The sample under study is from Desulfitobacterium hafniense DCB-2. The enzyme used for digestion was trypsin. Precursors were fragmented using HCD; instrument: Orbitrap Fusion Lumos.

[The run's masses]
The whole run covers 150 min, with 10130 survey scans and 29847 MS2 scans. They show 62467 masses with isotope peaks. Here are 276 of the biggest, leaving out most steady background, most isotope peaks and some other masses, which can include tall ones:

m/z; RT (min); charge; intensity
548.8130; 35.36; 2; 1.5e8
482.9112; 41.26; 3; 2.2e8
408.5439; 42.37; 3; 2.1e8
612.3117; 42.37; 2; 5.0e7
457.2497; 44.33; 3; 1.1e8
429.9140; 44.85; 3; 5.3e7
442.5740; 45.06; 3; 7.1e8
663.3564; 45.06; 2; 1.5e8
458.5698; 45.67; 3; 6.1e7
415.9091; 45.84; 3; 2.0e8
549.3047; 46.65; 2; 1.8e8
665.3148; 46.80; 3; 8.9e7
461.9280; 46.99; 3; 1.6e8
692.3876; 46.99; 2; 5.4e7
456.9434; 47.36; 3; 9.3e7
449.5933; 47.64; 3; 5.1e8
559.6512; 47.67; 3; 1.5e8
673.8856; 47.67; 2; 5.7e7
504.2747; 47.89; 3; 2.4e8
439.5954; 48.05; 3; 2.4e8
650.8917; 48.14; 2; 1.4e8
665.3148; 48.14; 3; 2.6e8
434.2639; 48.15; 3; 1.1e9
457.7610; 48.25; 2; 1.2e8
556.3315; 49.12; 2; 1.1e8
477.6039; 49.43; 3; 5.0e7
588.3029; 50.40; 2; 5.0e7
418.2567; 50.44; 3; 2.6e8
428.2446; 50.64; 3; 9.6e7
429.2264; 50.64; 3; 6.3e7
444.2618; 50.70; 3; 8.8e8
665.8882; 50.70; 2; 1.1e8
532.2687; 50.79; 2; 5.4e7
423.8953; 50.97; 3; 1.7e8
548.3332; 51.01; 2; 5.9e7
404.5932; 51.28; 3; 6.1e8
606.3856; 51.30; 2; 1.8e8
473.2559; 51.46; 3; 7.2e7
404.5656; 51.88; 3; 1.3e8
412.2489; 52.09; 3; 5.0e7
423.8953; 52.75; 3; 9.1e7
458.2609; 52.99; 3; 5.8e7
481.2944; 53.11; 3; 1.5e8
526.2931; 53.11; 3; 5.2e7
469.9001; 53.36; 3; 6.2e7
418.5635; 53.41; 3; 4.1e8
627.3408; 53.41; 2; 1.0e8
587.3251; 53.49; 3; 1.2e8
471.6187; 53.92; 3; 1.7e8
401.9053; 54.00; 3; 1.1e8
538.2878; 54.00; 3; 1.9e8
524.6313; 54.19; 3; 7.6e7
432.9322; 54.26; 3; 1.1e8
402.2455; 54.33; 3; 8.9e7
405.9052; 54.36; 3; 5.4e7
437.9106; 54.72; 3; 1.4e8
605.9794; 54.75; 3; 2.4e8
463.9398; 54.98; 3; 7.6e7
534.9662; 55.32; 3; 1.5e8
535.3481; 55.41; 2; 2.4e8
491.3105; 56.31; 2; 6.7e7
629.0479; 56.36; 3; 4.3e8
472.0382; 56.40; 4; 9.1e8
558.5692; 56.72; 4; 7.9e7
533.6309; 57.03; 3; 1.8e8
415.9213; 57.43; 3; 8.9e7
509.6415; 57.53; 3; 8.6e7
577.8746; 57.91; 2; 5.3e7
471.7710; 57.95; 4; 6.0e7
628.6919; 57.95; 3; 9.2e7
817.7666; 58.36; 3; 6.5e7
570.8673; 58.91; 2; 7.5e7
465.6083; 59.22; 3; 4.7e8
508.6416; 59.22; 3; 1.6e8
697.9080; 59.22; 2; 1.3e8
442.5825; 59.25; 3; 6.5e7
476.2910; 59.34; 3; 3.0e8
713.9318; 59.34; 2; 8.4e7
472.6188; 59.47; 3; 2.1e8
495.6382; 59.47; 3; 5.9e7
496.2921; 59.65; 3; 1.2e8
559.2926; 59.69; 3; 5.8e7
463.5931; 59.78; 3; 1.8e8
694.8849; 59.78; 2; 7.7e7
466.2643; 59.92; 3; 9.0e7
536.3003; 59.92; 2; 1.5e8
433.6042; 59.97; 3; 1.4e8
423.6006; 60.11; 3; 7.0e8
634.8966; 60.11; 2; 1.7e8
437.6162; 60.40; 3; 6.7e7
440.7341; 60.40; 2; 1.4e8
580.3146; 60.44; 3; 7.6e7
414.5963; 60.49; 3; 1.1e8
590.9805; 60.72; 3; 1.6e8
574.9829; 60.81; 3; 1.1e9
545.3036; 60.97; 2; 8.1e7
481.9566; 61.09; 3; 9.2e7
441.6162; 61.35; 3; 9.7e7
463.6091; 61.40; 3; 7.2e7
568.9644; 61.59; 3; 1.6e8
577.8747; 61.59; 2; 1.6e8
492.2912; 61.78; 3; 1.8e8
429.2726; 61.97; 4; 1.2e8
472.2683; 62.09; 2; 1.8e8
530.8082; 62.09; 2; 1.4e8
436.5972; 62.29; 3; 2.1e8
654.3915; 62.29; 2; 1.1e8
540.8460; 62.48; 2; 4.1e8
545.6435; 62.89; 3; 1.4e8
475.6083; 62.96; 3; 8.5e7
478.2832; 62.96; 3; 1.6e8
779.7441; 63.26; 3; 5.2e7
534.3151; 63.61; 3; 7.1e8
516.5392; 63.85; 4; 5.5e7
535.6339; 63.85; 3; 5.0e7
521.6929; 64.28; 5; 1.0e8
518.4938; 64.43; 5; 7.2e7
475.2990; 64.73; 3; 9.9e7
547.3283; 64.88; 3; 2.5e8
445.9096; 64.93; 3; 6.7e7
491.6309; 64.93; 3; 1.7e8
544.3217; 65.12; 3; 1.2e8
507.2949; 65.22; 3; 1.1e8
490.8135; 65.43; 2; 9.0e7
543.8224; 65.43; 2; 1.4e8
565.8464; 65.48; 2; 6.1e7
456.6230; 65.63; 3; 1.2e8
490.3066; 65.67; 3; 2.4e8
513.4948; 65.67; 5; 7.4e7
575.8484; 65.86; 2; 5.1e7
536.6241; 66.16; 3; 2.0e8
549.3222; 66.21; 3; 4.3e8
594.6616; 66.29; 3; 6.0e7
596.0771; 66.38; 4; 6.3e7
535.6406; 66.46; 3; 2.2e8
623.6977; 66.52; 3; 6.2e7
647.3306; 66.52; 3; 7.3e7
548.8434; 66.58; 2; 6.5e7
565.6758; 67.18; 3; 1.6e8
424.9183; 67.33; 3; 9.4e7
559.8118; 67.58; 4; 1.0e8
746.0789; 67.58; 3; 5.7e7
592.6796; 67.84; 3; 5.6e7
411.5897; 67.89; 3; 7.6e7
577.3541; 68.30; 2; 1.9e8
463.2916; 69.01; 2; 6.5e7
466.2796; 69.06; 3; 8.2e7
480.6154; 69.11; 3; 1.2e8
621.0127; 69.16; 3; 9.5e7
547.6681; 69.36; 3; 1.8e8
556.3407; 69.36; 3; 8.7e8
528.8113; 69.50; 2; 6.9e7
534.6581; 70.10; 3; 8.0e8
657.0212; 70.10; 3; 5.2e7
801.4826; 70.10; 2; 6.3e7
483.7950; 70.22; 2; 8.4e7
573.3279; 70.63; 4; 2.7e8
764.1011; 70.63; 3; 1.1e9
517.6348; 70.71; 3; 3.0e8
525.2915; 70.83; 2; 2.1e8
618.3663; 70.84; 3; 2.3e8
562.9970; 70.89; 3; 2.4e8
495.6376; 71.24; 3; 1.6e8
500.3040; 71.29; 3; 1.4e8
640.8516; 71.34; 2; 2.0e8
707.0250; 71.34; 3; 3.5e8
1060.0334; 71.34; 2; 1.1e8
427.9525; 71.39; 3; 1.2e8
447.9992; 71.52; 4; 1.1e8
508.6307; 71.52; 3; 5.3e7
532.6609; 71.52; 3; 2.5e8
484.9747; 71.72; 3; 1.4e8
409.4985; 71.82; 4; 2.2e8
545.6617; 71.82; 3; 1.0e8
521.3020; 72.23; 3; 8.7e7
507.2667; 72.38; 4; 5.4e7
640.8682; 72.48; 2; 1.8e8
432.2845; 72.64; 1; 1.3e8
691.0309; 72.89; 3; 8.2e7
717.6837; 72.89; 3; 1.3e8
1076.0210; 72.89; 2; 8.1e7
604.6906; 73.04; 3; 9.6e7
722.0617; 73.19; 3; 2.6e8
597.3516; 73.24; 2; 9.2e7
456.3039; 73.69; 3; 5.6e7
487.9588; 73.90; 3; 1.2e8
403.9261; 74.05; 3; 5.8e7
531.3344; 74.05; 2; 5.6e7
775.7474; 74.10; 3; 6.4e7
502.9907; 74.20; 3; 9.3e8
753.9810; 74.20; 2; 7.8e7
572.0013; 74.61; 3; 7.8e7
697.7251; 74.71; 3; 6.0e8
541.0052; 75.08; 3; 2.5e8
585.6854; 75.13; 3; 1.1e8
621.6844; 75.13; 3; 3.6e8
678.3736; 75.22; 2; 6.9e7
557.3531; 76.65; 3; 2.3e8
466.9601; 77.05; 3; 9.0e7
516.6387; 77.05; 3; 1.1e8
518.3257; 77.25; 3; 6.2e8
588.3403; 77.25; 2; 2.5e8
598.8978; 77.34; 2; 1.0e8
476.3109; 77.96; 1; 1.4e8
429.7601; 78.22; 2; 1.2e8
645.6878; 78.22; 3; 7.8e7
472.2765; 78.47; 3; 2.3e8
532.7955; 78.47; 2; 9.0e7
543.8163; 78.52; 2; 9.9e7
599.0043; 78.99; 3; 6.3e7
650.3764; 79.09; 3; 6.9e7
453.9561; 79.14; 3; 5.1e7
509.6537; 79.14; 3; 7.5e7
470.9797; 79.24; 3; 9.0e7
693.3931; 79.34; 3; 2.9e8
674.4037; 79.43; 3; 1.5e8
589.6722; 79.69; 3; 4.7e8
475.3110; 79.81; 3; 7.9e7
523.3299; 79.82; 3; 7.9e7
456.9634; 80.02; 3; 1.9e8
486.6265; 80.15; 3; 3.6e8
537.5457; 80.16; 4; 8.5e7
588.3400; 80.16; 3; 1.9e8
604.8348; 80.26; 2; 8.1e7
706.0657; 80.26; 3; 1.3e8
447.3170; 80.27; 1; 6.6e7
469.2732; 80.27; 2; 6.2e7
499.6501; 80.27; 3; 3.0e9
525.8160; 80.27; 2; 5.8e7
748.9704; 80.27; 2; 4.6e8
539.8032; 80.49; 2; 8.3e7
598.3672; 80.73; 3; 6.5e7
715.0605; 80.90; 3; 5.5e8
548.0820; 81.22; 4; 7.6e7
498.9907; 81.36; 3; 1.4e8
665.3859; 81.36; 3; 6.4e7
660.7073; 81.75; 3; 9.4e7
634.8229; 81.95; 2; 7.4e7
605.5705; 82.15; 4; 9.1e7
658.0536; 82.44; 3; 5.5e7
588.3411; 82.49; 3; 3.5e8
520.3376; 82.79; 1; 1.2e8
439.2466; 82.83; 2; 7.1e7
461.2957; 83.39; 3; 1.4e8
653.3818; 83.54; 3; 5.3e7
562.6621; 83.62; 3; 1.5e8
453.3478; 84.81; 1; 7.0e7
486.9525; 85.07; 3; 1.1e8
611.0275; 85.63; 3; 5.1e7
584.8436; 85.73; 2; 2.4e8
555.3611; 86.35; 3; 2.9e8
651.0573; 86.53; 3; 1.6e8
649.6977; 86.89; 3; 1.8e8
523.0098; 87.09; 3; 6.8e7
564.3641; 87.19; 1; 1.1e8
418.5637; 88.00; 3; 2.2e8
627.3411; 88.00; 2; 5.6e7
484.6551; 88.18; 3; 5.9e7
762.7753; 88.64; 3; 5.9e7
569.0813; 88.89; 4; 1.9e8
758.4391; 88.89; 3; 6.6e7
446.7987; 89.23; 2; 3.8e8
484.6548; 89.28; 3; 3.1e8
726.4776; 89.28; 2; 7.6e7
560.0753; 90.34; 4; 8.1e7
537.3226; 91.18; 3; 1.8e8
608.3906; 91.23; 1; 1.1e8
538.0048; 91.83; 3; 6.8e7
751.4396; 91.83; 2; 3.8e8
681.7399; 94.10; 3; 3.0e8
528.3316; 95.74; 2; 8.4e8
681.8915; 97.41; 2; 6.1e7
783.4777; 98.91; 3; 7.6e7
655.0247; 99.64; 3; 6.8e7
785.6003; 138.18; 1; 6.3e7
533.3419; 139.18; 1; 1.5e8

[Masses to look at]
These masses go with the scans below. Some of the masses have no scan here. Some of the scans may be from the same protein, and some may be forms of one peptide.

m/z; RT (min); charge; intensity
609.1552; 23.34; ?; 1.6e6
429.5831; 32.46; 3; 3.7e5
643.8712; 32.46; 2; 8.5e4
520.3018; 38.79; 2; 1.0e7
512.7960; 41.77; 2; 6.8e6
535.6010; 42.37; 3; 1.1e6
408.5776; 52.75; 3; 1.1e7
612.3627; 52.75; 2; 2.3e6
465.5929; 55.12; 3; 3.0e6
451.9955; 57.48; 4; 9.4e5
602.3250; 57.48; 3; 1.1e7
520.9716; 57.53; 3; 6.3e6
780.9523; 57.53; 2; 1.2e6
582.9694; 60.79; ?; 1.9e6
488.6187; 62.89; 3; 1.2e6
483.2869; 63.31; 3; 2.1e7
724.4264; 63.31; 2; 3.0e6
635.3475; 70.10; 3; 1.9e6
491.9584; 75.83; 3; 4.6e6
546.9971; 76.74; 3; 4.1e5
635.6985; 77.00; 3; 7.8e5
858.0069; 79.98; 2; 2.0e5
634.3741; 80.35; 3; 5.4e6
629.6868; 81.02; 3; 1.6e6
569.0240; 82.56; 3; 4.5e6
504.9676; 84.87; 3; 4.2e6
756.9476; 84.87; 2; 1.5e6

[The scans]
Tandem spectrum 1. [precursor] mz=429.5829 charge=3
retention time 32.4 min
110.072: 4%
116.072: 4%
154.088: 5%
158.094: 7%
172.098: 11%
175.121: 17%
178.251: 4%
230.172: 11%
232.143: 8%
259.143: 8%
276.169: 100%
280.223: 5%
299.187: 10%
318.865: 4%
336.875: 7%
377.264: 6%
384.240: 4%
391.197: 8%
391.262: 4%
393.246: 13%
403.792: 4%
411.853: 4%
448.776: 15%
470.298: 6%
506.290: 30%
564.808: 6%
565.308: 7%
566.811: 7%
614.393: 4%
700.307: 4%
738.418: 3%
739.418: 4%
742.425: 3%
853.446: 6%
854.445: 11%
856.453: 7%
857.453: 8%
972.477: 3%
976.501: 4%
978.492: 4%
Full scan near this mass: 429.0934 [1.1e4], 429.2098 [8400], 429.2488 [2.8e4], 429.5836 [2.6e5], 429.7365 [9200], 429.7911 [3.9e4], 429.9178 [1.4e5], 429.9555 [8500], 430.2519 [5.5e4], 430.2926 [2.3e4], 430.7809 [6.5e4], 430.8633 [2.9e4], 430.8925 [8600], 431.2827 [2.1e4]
ID: [+229.1629]-K[+229.1629]GHDDTR
Estimated confidence: 99%
Close rivals: nothing close
Labelled peaks: H immonium = 110.072; y1-NH3 = 158.094; y1 = 175.121; whole tag = 230.172; y2-NH3 = 259.143; y2 = 276.169; y3 = 391.197; b3++ = 391.262; b4++ = 448.776; b5++ = 506.290; y6 = 700.307

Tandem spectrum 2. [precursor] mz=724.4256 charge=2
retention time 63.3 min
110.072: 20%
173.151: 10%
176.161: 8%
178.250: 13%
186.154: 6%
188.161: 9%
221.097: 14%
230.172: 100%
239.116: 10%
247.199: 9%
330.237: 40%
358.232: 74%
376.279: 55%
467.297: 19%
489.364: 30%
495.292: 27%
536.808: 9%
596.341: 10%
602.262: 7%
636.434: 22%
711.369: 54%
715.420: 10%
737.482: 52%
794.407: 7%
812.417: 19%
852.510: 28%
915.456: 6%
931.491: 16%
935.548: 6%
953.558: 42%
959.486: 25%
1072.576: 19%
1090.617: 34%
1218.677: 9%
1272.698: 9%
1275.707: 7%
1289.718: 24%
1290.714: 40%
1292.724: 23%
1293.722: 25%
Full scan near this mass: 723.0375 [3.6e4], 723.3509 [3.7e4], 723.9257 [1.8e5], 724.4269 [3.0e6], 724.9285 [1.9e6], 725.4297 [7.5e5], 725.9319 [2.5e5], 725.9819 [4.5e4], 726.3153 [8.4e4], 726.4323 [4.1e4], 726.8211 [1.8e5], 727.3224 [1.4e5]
ID: [+229.1629]-QHTDTFIK[+229.1629]
Estimated confidence: 99%
Close rivals: nothing close
Labelled peaks: H immonium = 110.072; whole tag = 230.172; internal HT = 239.116; a1 = 330.237; b1 = 358.232; y1 = 376.279; a2 = 467.297; y2 = 489.364; b2 = 495.292; y7-H2O++ = 536.808; b3 = 596.341; y3 = 636.434; b4 = 711.369; p-H2O++ = 715.420; y4 = 737.482; b5-H2O = 794.407; b5 = 812.417; y5 = 852.510; a6 = 931.491; y6-H2O = 935.548; y6 = 953.558; b6 = 959.486; b7 = 1072.576; y7 = 1090.617

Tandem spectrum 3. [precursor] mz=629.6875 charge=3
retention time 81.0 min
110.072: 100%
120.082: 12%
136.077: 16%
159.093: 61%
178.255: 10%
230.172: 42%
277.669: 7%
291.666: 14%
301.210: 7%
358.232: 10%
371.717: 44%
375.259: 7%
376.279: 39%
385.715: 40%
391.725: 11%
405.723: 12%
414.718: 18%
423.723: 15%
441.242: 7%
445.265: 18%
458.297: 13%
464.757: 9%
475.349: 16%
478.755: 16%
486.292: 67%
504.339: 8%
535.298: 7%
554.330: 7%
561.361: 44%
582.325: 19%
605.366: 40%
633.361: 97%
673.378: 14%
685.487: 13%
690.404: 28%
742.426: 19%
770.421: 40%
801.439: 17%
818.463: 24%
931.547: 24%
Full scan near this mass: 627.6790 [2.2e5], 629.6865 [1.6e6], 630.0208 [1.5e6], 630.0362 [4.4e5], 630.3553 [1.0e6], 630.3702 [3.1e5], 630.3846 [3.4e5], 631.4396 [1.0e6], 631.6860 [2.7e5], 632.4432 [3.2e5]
ID: [+229.1629]-AGQFHWLQEGQK[+229.1629]
Estimated confidence: 99%
Close rivals: nothing close
Labelled peaks: H immonium = 110.072; F immonium = 120.082; W immonium = 159.093; whole tag = 230.172; b1 = 301.210; b2 = 358.232; y1 = 376.279; b5++ = 385.715; a3 = 458.297; b6++ = 478.755; b3 = 486.292; y2 = 504.339; b7++ = 535.298; y3 = 561.361; a4 = 605.366; b4 = 633.361; y4-NH3 = 673.378; y4 = 690.404; a5 = 742.426; b5 = 770.421; y5-NH3 = 801.439; y5 = 818.463; y6 = 931.547

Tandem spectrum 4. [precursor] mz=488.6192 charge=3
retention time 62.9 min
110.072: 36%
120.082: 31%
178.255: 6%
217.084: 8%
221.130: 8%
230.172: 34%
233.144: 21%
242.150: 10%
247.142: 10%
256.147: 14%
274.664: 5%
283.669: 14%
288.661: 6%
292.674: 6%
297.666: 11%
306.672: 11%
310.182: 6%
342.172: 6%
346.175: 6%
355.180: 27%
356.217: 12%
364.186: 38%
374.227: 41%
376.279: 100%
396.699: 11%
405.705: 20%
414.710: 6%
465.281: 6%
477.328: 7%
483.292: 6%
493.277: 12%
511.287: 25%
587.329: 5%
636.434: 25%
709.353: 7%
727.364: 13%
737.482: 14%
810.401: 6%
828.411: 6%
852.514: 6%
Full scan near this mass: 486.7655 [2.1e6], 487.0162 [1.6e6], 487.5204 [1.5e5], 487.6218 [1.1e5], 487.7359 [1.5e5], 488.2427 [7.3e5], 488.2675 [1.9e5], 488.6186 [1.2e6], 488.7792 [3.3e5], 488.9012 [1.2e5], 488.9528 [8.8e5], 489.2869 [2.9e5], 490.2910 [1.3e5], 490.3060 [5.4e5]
ID: unassigned

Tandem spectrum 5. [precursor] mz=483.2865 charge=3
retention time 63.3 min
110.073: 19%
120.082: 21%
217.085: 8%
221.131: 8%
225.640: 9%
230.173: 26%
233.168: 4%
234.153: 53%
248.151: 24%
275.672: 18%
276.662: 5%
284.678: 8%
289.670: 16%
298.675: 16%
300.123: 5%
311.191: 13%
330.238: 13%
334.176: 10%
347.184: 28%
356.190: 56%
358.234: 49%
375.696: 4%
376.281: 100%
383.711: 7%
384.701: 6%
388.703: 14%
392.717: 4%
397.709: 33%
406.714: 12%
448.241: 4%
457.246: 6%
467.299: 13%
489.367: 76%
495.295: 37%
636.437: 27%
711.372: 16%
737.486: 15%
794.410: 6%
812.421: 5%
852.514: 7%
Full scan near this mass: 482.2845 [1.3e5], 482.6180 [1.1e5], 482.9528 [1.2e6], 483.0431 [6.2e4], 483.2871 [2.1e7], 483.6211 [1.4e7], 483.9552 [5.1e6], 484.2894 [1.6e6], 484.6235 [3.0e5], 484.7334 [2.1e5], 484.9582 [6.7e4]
The same neutral mass as scan 2, at another charge and at about the same time. Shared peaks include that scan's b2, b4, b5, y1, y2, y3, y4 and y5.
ID: [+229.1629]-QHTDTFIK[+229.1629]
Estimated confidence: 99%
Close rivals: nothing close
Labelled peaks: H immonium = 110.073; F immonium = 120.082; internal TD = 217.085; whole tag = 230.173; b2++ = 248.151; b3-H2O++ = 289.670; b3++ = 298.675; a1 = 330.238; b4-H2O++ = 347.184; b4++ = 356.190; b1 = 358.234; y1 = 376.281; b5-H2O++ = 397.709; b5++ = 406.714; a2 = 467.299; y2 = 489.367; b2 = 495.295; y3 = 636.437; b4 = 711.372; y4 = 737.486; b5-H2O = 794.410; b5 = 812.421; y5 = 852.514

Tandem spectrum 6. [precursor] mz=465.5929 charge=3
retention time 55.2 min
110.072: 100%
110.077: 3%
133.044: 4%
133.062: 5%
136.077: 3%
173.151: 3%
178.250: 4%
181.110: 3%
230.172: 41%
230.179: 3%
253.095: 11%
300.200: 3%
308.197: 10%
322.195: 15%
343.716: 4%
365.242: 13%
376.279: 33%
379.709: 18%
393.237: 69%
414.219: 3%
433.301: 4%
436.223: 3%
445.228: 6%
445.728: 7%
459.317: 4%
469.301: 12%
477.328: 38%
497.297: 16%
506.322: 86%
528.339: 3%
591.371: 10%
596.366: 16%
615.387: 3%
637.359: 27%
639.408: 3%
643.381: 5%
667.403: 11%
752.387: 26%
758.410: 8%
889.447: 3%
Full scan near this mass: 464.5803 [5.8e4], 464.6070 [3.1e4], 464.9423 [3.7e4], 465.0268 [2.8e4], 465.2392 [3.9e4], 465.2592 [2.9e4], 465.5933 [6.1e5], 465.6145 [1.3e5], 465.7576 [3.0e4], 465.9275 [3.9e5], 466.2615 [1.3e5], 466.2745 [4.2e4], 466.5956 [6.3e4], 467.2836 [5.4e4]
ID: [+229.1629]-YIHDC[+57.0215]TK[+229.1629]
Estimated confidence: 99%
Close rivals: nothing close
Labelled peaks: H immonium = 110.072; C(cam) immonium = 133.044; Y immonium = 136.077; whole tag = 230.172; internal HD = 253.095; b3++ = 322.195; a1 = 365.242; y1 = 376.279; b4++ = 379.709; b1 = 393.237; y5-H2O++ = 436.223; y5++ = 445.228; y5++ isotope = 445.728; y2-H2O = 459.317; y2 = 477.328; b2 = 506.322; a3 = 615.387; y3 = 637.359; b3 = 643.381; y4 = 752.387; b4 = 758.410; y5 = 889.447

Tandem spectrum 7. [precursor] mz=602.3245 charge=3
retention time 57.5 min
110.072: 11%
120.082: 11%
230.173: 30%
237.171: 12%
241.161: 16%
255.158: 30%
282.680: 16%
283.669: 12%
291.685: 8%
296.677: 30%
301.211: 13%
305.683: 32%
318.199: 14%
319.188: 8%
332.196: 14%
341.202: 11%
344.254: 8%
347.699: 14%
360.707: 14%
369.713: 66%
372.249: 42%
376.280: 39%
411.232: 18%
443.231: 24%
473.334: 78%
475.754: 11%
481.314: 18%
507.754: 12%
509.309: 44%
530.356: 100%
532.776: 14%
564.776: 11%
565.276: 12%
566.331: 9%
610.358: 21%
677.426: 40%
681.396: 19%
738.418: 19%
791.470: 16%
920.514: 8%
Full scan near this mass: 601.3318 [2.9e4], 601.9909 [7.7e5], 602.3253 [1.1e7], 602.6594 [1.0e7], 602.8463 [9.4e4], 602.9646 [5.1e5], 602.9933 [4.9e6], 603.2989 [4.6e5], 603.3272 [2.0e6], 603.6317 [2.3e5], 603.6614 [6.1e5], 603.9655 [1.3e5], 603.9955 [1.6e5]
ID: [+229.1629]-AAHTAGM[+15.9949]ENFGPK[+229.1629]
Estimated confidence: 99%
Close rivals: nothing close
Labelled peaks: H immonium = 110.072; F immonium = 120.082; whole tag = 230.173; y2++ = 237.171; b3++ = 255.158; b4-H2O++ = 296.677; b1 = 301.211; b4++ = 305.683; b5-H2O++ = 332.196; b5++ = 341.202; a2 = 344.254; b6-H2O++ = 360.707; b6++ = 369.713; b2 = 372.249; y1 = 376.280; b7++ = 443.231; y2 = 473.334; a3 = 481.314; b8++ = 507.754; b3 = 509.309; y3 = 530.356; b9++ = 564.776; b9++ isotope = 565.276; b4 = 610.358; y4 = 677.426; b5 = 681.396; b6 = 738.418; y5 = 791.470; y6 = 920.514

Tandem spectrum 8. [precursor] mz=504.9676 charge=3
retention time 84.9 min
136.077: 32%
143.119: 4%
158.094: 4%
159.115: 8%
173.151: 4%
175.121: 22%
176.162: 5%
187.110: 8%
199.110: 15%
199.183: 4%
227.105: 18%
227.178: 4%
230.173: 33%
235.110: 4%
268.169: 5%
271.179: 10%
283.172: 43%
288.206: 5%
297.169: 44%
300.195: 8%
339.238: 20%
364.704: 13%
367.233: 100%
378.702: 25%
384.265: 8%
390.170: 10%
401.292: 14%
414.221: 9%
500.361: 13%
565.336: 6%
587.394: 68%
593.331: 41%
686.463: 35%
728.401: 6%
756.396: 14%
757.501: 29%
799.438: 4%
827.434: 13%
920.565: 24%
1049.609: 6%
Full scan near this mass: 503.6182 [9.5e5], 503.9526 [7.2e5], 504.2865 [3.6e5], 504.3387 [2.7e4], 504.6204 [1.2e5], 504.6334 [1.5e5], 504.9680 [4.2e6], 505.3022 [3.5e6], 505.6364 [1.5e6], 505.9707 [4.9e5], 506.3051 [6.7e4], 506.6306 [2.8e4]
ID: [+229.1629]-HPEYAVSVLLR
Estimated confidence: 99%
Close rivals: nothing close
Labelled peaks: Y immonium = 136.077; y1-NH3 = 158.094; internal VS-CO = 159.115; y1 = 175.121; internal VS = 187.110; internal PE-CO = 199.110; internal LL-CO = 199.183; internal PE = 227.105; internal LL = 227.178; whole tag = 230.173; internal YA = 235.110; y2-NH3 = 271.179; y2 = 288.206; b3++ = 297.169; internal SVL = 300.195; a1 = 339.238; b1 = 367.233; b4++ = 378.702; y3-NH3 = 384.265; internal PEY = 390.170; y3 = 401.292; b5++ = 414.221; y4 = 500.361; a3 = 565.336; y5 = 587.394; b3 = 593.331; y6 = 686.463; a4 = 728.401; b4 = 756.396; y7 = 757.501; a5 = 799.438; b5 = 827.434; y8 = 920.565; y9 = 1049.609

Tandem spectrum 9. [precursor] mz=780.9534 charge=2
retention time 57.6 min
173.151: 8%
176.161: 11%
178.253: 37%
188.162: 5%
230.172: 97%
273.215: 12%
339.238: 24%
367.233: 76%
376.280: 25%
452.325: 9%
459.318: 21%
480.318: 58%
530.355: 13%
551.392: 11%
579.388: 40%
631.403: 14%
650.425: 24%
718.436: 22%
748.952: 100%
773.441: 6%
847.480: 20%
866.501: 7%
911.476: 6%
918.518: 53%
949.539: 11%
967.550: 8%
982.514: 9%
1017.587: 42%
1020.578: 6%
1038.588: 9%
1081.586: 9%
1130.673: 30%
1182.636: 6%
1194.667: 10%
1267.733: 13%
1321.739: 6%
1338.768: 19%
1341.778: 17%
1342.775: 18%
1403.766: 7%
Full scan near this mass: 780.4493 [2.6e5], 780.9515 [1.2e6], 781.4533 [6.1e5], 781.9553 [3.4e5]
ID: [+229.1629]-HLVAESTAM[+15.9949]K[+229.1629]
Estimated confidence: 99%
Close rivals: nothing close
Labelled peaks: whole tag = 230.172; a1 = 339.238; b1 = 367.233; y1 = 376.280; a2 = 452.325; y2-CH4SO = 459.318; b2 = 480.318; y3-CH4SO = 530.355; a3 = 551.392; b3 = 579.388; y4-CH4SO = 631.403; b4 = 650.425; y5-CH4SO = 718.436; p-CH4SO++ = 748.952; y6-CH4SO = 847.480; b6 = 866.501; y6 = 911.476; y7-CH4SO = 918.518; b7-H2O = 949.539; b7 = 967.550; y7 = 982.514; y8-CH4SO = 1017.587; b8-H2O = 1020.578; b8 = 1038.588; y8 = 1081.586; y9-CH4SO = 1130.673; y9 = 1194.667

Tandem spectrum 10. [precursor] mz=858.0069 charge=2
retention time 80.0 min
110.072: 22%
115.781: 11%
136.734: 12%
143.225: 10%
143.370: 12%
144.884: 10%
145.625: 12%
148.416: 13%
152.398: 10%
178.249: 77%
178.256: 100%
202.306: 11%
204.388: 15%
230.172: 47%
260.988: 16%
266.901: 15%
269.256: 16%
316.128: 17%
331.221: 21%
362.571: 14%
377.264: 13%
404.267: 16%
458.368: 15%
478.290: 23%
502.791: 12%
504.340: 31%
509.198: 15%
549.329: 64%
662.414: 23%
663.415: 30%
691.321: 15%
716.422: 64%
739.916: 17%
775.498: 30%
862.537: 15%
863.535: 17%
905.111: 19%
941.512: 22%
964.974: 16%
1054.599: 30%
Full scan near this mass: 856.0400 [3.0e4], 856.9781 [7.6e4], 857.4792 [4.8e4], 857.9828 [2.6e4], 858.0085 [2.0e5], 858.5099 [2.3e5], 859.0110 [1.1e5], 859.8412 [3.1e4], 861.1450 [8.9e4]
ID: [+229.1629]-TFAIISHPDAGK[+229.1629]
Estimated confidence: 99%
Close rivals: nothing close
Labelled peaks: H immonium = 110.072; whole tag = 230.172; b1 = 331.221; b2 = 478.290; y3 = 504.340; b3 = 549.329; b4 = 662.414; y5 = 716.422; b5 = 775.498; b6 = 862.537

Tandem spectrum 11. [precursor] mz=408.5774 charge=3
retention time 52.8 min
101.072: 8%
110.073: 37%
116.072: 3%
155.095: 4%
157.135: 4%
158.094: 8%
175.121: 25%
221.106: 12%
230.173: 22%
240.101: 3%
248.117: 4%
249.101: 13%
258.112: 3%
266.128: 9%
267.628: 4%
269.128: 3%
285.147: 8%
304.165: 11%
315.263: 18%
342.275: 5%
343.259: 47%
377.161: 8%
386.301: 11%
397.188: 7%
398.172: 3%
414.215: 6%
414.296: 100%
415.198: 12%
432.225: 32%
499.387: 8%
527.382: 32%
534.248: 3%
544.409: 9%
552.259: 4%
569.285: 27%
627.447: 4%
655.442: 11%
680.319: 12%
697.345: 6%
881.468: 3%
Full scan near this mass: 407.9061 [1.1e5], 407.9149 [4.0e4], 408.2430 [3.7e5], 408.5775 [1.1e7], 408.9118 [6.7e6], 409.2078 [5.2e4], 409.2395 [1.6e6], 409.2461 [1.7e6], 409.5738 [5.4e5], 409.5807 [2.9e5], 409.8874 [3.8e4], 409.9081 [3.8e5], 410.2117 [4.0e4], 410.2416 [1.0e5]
ID: [+229.1629]-IALQHQER
Estimated confidence: 99%
Close rivals: nothing close
Labelled peaks: Q immonium = 101.072; H immonium = 110.073; y1-NH3 = 158.094; y1 = 175.121; whole tag = 230.173; internal QE-H2O = 240.101; internal QE = 258.112; internal QH = 266.128; y4++ = 285.147; y2 = 304.165; a1 = 315.263; b1 = 343.259; a2 = 386.301; y3-H2O = 414.215; b2 = 414.296; y3-NH3 = 415.198; y3 = 432.225; a3 = 499.387; b3 = 527.382; y4-NH3 = 552.259; y4 = 569.285; a4 = 627.447; b4 = 655.442; y5-NH3 = 680.319; y5 = 697.345; y7 = 881.468

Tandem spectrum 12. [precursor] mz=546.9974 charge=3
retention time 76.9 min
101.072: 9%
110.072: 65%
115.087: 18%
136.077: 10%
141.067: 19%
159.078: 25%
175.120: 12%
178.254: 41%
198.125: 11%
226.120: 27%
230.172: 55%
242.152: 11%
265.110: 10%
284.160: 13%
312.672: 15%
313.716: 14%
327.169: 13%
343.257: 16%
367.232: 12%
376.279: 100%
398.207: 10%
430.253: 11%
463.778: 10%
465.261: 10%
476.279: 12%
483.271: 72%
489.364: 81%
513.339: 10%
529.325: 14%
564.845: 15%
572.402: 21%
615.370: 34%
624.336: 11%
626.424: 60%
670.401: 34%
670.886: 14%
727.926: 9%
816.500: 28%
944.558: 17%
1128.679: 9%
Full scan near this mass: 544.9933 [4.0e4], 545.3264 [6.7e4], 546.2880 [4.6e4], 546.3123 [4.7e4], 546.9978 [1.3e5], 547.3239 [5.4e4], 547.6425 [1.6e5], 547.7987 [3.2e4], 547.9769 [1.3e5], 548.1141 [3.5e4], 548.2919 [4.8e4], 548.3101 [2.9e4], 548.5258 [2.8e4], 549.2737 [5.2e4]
ID: [+229.1629]-IPTEPPVYHK[+229.1629]
Estimated confidence: 90%
Close rivals: nothing close
Labelled peaks: H immonium = 110.072; Y immonium = 136.077; whole tag = 230.172; b1 = 343.257; y1 = 376.279; y2 = 513.339; b4 = 670.401

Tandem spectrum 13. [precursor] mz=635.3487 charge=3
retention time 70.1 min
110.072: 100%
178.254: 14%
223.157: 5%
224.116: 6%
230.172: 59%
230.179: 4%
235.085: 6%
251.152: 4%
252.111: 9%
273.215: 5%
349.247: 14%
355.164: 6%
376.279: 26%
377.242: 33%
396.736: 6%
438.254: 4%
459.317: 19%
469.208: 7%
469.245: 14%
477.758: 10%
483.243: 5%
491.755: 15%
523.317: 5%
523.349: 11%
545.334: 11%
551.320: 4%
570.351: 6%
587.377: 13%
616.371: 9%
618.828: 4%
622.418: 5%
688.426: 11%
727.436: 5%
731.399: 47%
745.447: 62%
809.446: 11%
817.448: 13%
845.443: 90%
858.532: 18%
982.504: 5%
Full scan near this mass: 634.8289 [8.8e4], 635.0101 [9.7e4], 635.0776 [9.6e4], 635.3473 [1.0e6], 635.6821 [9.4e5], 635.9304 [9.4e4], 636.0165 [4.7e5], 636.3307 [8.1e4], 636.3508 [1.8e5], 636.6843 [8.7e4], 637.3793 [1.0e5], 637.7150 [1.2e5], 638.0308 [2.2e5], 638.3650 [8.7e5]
ID: [+229.1629]-FPAADNHLGTQM[+15.9949]K[+229.1629]
Estimated confidence: 99%
Close rivals: nothing close
Labelled peaks: H immonium = 110.072; internal HL-CO = 223.157; internal NH-CO = 224.116; whole tag = 230.172; internal HL = 251.152; internal NH = 252.111; a1 = 349.247; internal PAAD = 355.164; y1 = 376.279; b1 = 377.242; y2-CH4SO = 459.317; internal PAADN = 469.208; b7-NH3++ = 483.243; b7++ = 491.755; y2 = 523.317; b3 = 545.334; y3-CH4SO = 587.377; b4 = 616.371; y4-CH4SO = 688.426; b5 = 731.399; y5-CH4SO = 745.447; y5 = 809.446; a6 = 817.448; b6 = 845.443; y6-CH4SO = 858.532; b7 = 982.504

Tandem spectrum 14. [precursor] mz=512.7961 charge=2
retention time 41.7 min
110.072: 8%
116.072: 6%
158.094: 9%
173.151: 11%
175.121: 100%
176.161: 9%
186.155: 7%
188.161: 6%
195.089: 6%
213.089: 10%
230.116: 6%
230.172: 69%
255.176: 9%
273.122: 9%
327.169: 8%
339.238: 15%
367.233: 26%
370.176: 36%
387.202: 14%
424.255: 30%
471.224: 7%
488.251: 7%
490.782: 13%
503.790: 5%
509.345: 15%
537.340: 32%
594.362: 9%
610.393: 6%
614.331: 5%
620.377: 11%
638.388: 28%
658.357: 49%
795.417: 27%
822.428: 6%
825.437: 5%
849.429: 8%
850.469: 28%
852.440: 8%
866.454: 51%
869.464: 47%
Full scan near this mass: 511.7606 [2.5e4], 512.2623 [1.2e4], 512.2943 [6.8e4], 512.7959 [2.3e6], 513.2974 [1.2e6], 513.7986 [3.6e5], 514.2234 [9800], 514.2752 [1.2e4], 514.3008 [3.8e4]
ID: [+229.1629]-HGITPDR
Estimated confidence: 98%
Close rivals: nothing close
Labelled peaks: H immonium = 110.072; y1-NH3 = 158.094; y1 = 175.121; internal PD = 213.089; whole tag = 230.172; y2-NH3 = 273.122; a1 = 339.238; b1 = 367.233; y3-NH3 = 370.176; y3 = 387.202; b2 = 424.255; y4-NH3 = 471.224; y4 = 488.251; p-H2O++ = 503.790; a3 = 509.345; b3 = 537.340; a4 = 610.393; b4-H2O = 620.377; b4 = 638.388; y6 = 658.357; b6 = 850.469

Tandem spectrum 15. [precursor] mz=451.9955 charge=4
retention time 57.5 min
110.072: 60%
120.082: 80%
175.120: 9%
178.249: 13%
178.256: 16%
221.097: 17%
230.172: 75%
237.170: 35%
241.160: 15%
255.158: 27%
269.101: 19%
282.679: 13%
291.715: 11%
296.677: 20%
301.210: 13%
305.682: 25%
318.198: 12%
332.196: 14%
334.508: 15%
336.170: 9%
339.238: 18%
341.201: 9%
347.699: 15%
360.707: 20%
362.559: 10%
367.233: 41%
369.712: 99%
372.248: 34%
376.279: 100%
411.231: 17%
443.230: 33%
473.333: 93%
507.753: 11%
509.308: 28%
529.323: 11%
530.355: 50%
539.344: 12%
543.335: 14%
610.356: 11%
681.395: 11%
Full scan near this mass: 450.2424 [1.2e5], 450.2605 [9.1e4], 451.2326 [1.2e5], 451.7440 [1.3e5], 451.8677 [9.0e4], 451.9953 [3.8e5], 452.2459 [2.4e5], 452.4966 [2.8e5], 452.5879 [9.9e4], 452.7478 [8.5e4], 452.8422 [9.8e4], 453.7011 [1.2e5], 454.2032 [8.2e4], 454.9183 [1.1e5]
Same neutral mass as scan 7, at another charge and at about the same time. Shared peaks include that scan's b5++, b6++, b7++, b8++, y1, y2, y2++ and y3.
ID: [+229.1629]-AAHTAGM[+15.9949]ENFGPK[+229.1629]
Estimated confidence: 99%
Close rivals: nothing close
Labelled peaks: H immonium = 110.072; F immonium = 120.082; whole tag = 230.172; y2++ = 237.170; b3++ = 255.158; b4-H2O++ = 296.677; b1 = 301.210; b4++ = 305.682; b5-H2O++ = 332.196; b5++ = 341.201; b6-H2O++ = 360.707; b6++ = 369.712; b2 = 372.248; y1 = 376.279; b7++ = 443.230; y2 = 473.333; b8++ = 507.753; b3 = 509.308; y3 = 530.355; b4 = 610.356; b5 = 681.395

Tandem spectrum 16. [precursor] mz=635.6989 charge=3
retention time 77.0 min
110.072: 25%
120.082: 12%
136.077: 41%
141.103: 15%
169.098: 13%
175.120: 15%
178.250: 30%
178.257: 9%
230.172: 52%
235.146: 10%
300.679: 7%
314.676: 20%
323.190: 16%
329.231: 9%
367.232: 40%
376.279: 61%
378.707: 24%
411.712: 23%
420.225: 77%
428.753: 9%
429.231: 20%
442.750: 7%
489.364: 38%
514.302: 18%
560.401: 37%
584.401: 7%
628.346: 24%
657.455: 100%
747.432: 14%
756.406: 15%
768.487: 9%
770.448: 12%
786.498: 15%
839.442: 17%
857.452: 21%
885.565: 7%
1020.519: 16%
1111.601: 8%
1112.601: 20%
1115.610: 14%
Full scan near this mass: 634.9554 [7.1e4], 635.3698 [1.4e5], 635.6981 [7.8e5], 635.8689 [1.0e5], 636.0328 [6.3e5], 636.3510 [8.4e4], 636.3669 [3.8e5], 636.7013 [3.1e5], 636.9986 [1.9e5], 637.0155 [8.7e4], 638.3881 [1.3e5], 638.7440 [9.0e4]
ID: [+229.1629]-HFNQTYVEPALK[+229.1629]
Estimated confidence: 99%
Close rivals: nothing close
Labelled peaks: H immonium = 110.072; F immonium = 120.082; Y immonium = 136.077; internal PA-CO = 141.103; internal PA = 169.098; whole tag = 230.172; b3++ = 314.676; y4++ = 329.231; b1 = 367.232; y1 = 376.279; b4++ = 378.707; b5-H2O++ = 420.225; b5++ = 429.231; y2 = 489.364; b2 = 514.302; y3 = 560.401; b3 = 628.346; y4 = 657.455; b4 = 756.406; y5-H2O = 768.487; y5 = 786.498; b5-H2O = 839.442; b5 = 857.452; y6 = 885.565; b6 = 1020.519

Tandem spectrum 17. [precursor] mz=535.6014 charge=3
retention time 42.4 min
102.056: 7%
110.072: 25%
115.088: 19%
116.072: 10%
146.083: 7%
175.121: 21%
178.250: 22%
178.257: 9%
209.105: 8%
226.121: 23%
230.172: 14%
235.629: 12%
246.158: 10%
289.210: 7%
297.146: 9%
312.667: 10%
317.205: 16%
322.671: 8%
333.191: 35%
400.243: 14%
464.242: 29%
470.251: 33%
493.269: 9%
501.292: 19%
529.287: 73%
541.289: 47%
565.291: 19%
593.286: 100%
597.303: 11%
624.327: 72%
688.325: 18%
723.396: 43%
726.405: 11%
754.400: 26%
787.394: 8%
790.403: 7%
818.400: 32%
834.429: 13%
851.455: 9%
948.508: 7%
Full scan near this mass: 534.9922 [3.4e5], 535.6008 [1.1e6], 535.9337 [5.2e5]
ID: [+229.1629]-SM[+15.9949]EPQVM[+15.9949]AHSAR
Estimated confidence: 99%
Close rivals: nothing close
Labelled peaks: E immonium = 102.056; H immonium = 110.072; y1 = 175.121; internal AH = 209.105; internal PQ = 226.121; whole tag = 230.172; y4++ = 235.629; y2 = 246.158; a1 = 289.210; b1 = 317.205; y3 = 333.191; b2-CH4SO = 400.243; b2 = 464.242; y4 = 470.251; b3-CH4SO = 529.287; y5 = 541.289; a3 = 565.291; b3 = 593.286; y6-CH4SO = 624.327; y6 = 688.325; y7-CH4SO = 723.396; b5-CH4SO = 754.400; y7 = 787.394; a5 = 790.403; b5 = 818.400; y8-CH4SO = 851.455; y9-CH4SO = 948.508

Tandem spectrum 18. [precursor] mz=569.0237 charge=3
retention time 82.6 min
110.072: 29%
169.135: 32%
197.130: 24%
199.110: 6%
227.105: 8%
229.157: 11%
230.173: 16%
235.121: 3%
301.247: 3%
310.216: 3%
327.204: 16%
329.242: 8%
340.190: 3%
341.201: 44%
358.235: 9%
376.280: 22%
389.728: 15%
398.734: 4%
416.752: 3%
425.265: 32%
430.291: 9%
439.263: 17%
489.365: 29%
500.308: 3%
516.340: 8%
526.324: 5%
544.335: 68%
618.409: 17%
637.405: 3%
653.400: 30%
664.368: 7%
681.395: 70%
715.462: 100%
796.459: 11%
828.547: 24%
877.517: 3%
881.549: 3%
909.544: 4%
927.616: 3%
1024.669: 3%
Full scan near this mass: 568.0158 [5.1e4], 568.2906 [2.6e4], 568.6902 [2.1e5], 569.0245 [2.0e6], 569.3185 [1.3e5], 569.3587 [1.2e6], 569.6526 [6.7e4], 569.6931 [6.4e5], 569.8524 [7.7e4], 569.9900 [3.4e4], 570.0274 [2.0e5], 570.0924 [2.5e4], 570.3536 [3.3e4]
ID: [+229.1629]-VTNHPVLPELK[+229.1629]
Estimated confidence: 99%
Close rivals: nothing close
Labelled peaks: H immonium = 110.072; internal PV-CO = 169.135; internal PV = 197.130; internal PE-CO = 199.110; internal PE = 227.105; whole tag = 230.173; internal HP = 235.121; a1 = 301.247; internal PVL = 310.216; b1 = 329.242; internal LPE = 340.190; b4++ = 341.201; y4++ = 358.235; y1 = 376.280; b5++ = 389.728; b2 = 430.291; b6++ = 439.263; y2 = 489.365; a3 = 516.340; b3-H2O = 526.324; b3 = 544.335; y3 = 618.409; a4 = 653.400; b4-NH3 = 664.368; b4 = 681.395; y4 = 715.462; y5 = 828.547; b6 = 877.517; y6 = 927.616; y7 = 1024.669

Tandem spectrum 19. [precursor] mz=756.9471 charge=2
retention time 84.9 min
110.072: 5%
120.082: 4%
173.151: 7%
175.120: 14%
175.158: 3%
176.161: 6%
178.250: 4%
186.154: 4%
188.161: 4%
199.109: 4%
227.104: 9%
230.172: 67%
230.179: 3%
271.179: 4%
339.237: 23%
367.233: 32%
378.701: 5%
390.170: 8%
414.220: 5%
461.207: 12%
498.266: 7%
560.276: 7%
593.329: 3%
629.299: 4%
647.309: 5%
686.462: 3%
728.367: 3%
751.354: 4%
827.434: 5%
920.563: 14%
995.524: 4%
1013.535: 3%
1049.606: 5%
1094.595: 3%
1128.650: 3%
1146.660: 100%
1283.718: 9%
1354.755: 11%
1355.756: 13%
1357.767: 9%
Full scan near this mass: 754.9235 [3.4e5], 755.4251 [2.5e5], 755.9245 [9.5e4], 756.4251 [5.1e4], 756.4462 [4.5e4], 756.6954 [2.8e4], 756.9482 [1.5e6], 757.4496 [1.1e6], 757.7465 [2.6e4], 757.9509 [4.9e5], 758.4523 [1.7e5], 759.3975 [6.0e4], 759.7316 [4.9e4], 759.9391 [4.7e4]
The same neutral mass as scan 8, in a different charge state and at about the same time. The peaks in common include that scan's b1, b3, b5, b5++, y1, y6, y8 and y9.
ID: [+229.1629]-HPEYAVSVLLR
Estimated confidence: 99%
Close rivals: nothing close
Labelled peaks: H immonium = 110.072; y1 = 175.120; internal PE-CO = 199.109; internal PE = 227.104; whole tag = 230.172; y2-NH3 = 271.179; a1 = 339.237; b1 = 367.233; internal PEY = 390.170; b5++ = 414.220; internal PEYA = 461.207; b7-H2O++ = 498.266; internal PEYAV = 560.276; b3 = 593.329; internal PEYAVS = 647.309; y6 = 686.462; b5 = 827.434; y8 = 920.563; b7-H2O = 995.524; b7 = 1013.535; y9 = 1049.606; b8-H2O = 1094.595; y10-H2O = 1128.650; y10 = 1146.660

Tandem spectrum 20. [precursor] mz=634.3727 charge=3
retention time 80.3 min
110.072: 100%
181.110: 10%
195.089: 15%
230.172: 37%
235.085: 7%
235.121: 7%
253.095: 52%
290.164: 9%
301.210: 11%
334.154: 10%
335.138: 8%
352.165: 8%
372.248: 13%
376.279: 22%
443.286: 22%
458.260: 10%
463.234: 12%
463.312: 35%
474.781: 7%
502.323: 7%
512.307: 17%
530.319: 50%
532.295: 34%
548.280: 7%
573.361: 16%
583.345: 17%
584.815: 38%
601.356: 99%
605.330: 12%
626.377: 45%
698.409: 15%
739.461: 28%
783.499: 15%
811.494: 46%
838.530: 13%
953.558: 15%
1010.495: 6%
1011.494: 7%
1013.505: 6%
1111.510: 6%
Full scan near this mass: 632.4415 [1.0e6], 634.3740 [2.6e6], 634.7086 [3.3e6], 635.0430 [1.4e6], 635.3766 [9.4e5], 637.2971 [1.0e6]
ID: [+229.1629]-AAASAPLHDVIYSK[+229.1629]
Estimated confidence: 99%
Close rivals: nothing close
Labelled peaks: H immonium = 110.072; whole tag = 230.172; internal HD = 253.095; b1 = 301.210; internal HDV = 352.165; b2 = 372.248; y1 = 376.279; b3 = 443.286; internal PLHD = 463.234; y2 = 463.312; b8++ = 474.781; a4 = 502.323; b4-H2O = 512.307; b4 = 530.319; b9++ = 532.295; a5 = 573.361; b5-H2O = 583.345; b5 = 601.356; y3 = 626.377; b6 = 698.409; y4 = 739.461; a7 = 783.499; b7 = 811.494; y5 = 838.530; y6 = 953.558

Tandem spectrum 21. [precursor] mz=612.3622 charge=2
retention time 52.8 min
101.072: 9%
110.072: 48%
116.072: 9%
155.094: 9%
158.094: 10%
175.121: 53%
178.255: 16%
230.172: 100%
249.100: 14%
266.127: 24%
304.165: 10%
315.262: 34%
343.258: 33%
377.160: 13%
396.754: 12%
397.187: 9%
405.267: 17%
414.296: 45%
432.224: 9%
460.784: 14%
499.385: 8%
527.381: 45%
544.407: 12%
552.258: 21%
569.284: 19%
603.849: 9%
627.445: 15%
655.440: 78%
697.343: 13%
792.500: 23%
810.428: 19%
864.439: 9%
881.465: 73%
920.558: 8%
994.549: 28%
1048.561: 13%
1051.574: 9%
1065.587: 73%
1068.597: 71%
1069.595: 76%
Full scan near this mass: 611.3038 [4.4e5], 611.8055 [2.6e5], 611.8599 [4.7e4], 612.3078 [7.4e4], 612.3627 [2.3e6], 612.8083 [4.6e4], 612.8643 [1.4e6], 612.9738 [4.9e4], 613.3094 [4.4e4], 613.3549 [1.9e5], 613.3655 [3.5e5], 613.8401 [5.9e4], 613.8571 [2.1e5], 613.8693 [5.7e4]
The same neutral mass as scan 11, at another charge and at about the same time. The peaks in common include scan 11's b3, b4, y1, y2, y3, y4, y5 and y7.
ID: [+229.1629]-IALQHQER
Estimated confidence: 99%
Close rivals: nothing close
Labelled peaks: Q immonium = 101.072; H immonium = 110.072; y1-NH3 = 158.094; y1 = 175.121; whole tag = 230.172; internal QH = 266.127; y2 = 304.165; a1 = 315.262; b1 = 343.258; b5++ = 396.754; b2 = 414.296; y3 = 432.224; b6++ = 460.784; a3 = 499.385; b3 = 527.381; y4-NH3 = 552.258; y4 = 569.284; p-NH3++ = 603.849; a4 = 627.445; b4 = 655.440; y5 = 697.343; b5 = 792.500; y6 = 810.428; y7-NH3 = 864.439; y7 = 881.465; b6 = 920.558

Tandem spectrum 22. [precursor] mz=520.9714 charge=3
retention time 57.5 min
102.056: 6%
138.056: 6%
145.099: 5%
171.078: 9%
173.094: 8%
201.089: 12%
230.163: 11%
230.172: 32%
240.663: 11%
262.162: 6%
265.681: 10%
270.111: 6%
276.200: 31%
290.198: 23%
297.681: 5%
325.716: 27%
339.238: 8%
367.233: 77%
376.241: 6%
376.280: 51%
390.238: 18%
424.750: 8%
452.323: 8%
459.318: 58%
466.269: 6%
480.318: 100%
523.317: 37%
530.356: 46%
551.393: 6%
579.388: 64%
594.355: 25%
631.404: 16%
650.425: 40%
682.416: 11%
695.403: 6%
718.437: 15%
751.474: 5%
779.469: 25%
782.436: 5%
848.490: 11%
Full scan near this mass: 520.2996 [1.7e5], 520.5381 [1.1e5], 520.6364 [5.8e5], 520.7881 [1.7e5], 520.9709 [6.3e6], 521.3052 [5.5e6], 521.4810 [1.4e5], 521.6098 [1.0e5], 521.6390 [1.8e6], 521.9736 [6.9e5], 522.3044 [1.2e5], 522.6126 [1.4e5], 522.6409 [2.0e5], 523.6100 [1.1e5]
Same neutral mass as scan 9, in a different charge state and at about the same time. Shared peaks include scan 9's b1, b2, b3, b4 and y1.
ID: [+229.1629]-HLVAESTAM[+15.9949]K[+229.1629]
Estimated confidence: 99%
Close rivals: nothing close
Labelled peaks: E immonium = 102.056; internal TA-CO = 145.099; internal TA = 173.094; internal AE = 201.089; y2-CH4SO++ = 230.163; whole tag = 230.172; b2++ = 240.663; y2++ = 262.162; y3-CH4SO++ = 265.681; b3++ = 290.198; y3++ = 297.681; b4++ = 325.716; a1 = 339.238; b1 = 367.233; y1 = 376.280; b5++ = 390.238; b6-H2O++ = 424.750; a2 = 452.323; y2-CH4SO = 459.318; b2 = 480.318; y2 = 523.317; y3-CH4SO = 530.356; a3 = 551.393; b3 = 579.388; y3 = 594.355; y4-CH4SO = 631.404; b4 = 650.425; y4 = 695.403; y5-CH4SO = 718.437; a5 = 751.474; b5 = 779.469; y5 = 782.436; b6-H2O = 848.490

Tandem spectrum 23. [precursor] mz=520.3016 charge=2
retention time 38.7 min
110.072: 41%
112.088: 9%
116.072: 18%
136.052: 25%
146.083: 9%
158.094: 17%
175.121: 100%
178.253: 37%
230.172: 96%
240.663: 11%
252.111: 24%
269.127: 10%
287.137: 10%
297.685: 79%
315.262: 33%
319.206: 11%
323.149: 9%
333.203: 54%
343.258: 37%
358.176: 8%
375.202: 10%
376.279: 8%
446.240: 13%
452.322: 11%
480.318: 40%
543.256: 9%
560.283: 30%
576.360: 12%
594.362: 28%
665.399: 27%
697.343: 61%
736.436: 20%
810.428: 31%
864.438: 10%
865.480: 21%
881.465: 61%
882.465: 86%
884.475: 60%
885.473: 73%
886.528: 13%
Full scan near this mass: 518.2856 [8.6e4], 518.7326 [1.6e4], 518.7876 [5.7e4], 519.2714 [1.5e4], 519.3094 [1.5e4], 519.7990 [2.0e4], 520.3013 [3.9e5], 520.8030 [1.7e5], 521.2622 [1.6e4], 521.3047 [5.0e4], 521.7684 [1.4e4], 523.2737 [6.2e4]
ID: [+229.1629]-LHNAAER
Estimated confidence: 99%
Close rivals: nothing close
Labelled peaks: H immonium = 110.072; R-NH3 immonium = 112.088; y1-NH3 = 158.094; y1 = 175.121; whole tag = 230.172; internal HN = 252.111; y2-NH3 = 287.137; a1 = 315.262; internal HNA = 323.149; b4++ = 333.203; b1 = 343.258; y3-NH3 = 358.176; y3 = 375.202; y4 = 446.240; a2 = 452.322; b2 = 480.318; y5-NH3 = 543.256; y5 = 560.283; b3 = 594.362; b4 = 665.399; y6 = 697.343; b5 = 736.436; b6 = 865.480

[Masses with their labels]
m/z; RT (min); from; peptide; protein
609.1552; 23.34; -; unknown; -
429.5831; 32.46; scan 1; [+229.1629]-K[+229.1629]GHDDTR; prfC
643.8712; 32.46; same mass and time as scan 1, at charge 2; [+229.1629]-K[+229.1629]GHDDTR; prfC
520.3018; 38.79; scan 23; [+229.1629]-LHNAAER; Radical SAM domain protein (B8FTT9)
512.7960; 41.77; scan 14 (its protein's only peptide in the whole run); [+229.1629]-HGITPDR; Dihydropteroate synthase DHPS (B8FSB1) (rests on one peptide)
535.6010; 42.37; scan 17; [+229.1629]-SM[+15.9949]EPQVM[+15.9949]AHSAR; Peptidase C45 acyl-coenzyme A:6-aminopenicillanic acid acyl-transferase (B8FSY1)
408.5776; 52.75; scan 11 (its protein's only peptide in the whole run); [+229.1629]-IALQHQER; Metal dependent phosphohydrolase (B8G2K4) (rests on one peptide)
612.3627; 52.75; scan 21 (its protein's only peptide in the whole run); [+229.1629]-IALQHQER; Metal dependent phosphohydrolase (B8G2K4) (rests on one peptide)
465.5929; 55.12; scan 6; [+229.1629]-YIHDC[+57.0215]TK[+229.1629]; AAA ATPase (B8FRF3)
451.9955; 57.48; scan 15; [+229.1629]-AAHTAGM[+15.9949]ENFGPK[+229.1629]; Peptidase C45 acyl-coenzyme A:6-aminopenicillanic acid acyl-transferase (B8FSY1)
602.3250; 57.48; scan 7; [+229.1629]-AAHTAGM[+15.9949]ENFGPK[+229.1629]; Peptidase C45 acyl-coenzyme A:6-aminopenicillanic acid acyl-transferase (B8FSY1)
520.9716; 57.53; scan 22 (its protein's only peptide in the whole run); [+229.1629]-HLVAESTAM[+15.9949]K[+229.1629]; PAS modulated sigma54 specific transcriptional regulator, Fis family (B8FV24) (rests on one peptide)
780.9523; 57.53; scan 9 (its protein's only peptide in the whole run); [+229.1629]-HLVAESTAM[+15.9949]K[+229.1629]; PAS modulated sigma54 specific transcriptional regulator, Fis family (B8FV24) (rests on one peptide)
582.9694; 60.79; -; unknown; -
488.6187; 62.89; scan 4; unknown; -
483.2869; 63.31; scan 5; [+229.1629]-QHTDTFIK[+229.1629]; Radical SAM domain protein (B8FTT9)
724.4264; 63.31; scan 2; [+229.1629]-QHTDTFIK[+229.1629]; Radical SAM domain protein (B8FTT9)
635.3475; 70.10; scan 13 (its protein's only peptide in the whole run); [+229.1629]-FPAADNHLGTQM[+15.9949]K[+229.1629]; carB (rests on one peptide)
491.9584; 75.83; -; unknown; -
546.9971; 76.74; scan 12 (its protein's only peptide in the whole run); [+229.1629]-IPTEPPVYHK[+229.1629]; Uncharacterized protein (B8FP61) (rests on one peptide)
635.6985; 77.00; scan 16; [+229.1629]-HFNQTYVEPALK[+229.1629]; AAA ATPase (B8FRF3)
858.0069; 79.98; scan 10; [+229.1629]-TFAIISHPDAGK[+229.1629]; prfC
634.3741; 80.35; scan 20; [+229.1629]-AAASAPLHDVIYSK[+229.1629]; Molybdopterin oxidoreductase (B8G1C3)
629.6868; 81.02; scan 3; [+229.1629]-AGQFHWLQEGQK[+229.1629]; Molybdopterin oxidoreductase (B8G1C3)
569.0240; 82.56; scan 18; [+229.1629]-VTNHPVLPELK[+229.1629]; Peptidase C45 acyl-coenzyme A:6-aminopenicillanic acid acyl-transferase (B8FSY1)
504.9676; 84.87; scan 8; [+229.1629]-HPEYAVSVLLR; ALB of Bos taurus, a contaminant
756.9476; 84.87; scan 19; [+229.1629]-HPEYAVSVLLR; ALB of Bos taurus, a contaminant

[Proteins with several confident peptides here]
- Scans 1 and 10: 2 peptides of Peptide chain release factor 3 (prfC, B8G1M0). These scans cover residues 14-25 and 198-204 of its 529 residues.
- Scans 2, 5 and 23: 2 peptides of Radical SAM domain protein (Dhaf_4173, B8FTT9). These scans cover residues 100-106 and 169-176 of its 344 residues.
- Scans 3 and 20: 2 peptides of Molybdopterin oxidoreductase (Dhaf_3153, B8G1C3). These scans cover residues 167-180 and 194-205 of its 689 residues.
- Scans 6 and 16: 2 peptides of AAA ATPase (Dhaf_2031, B8FRF3). These scans cover residues 437-443 and 998-1009 of its 1150 residues.
- Scans 7, 15, 17 and 18: 3 peptides of Peptidase C45 acyl-coenzyme A:6-aminopenicillanic acid acyl-transferase (Dhaf_3984, B8FSY1). These scans cover residues 34-46 and 248-270 of its 372 residues.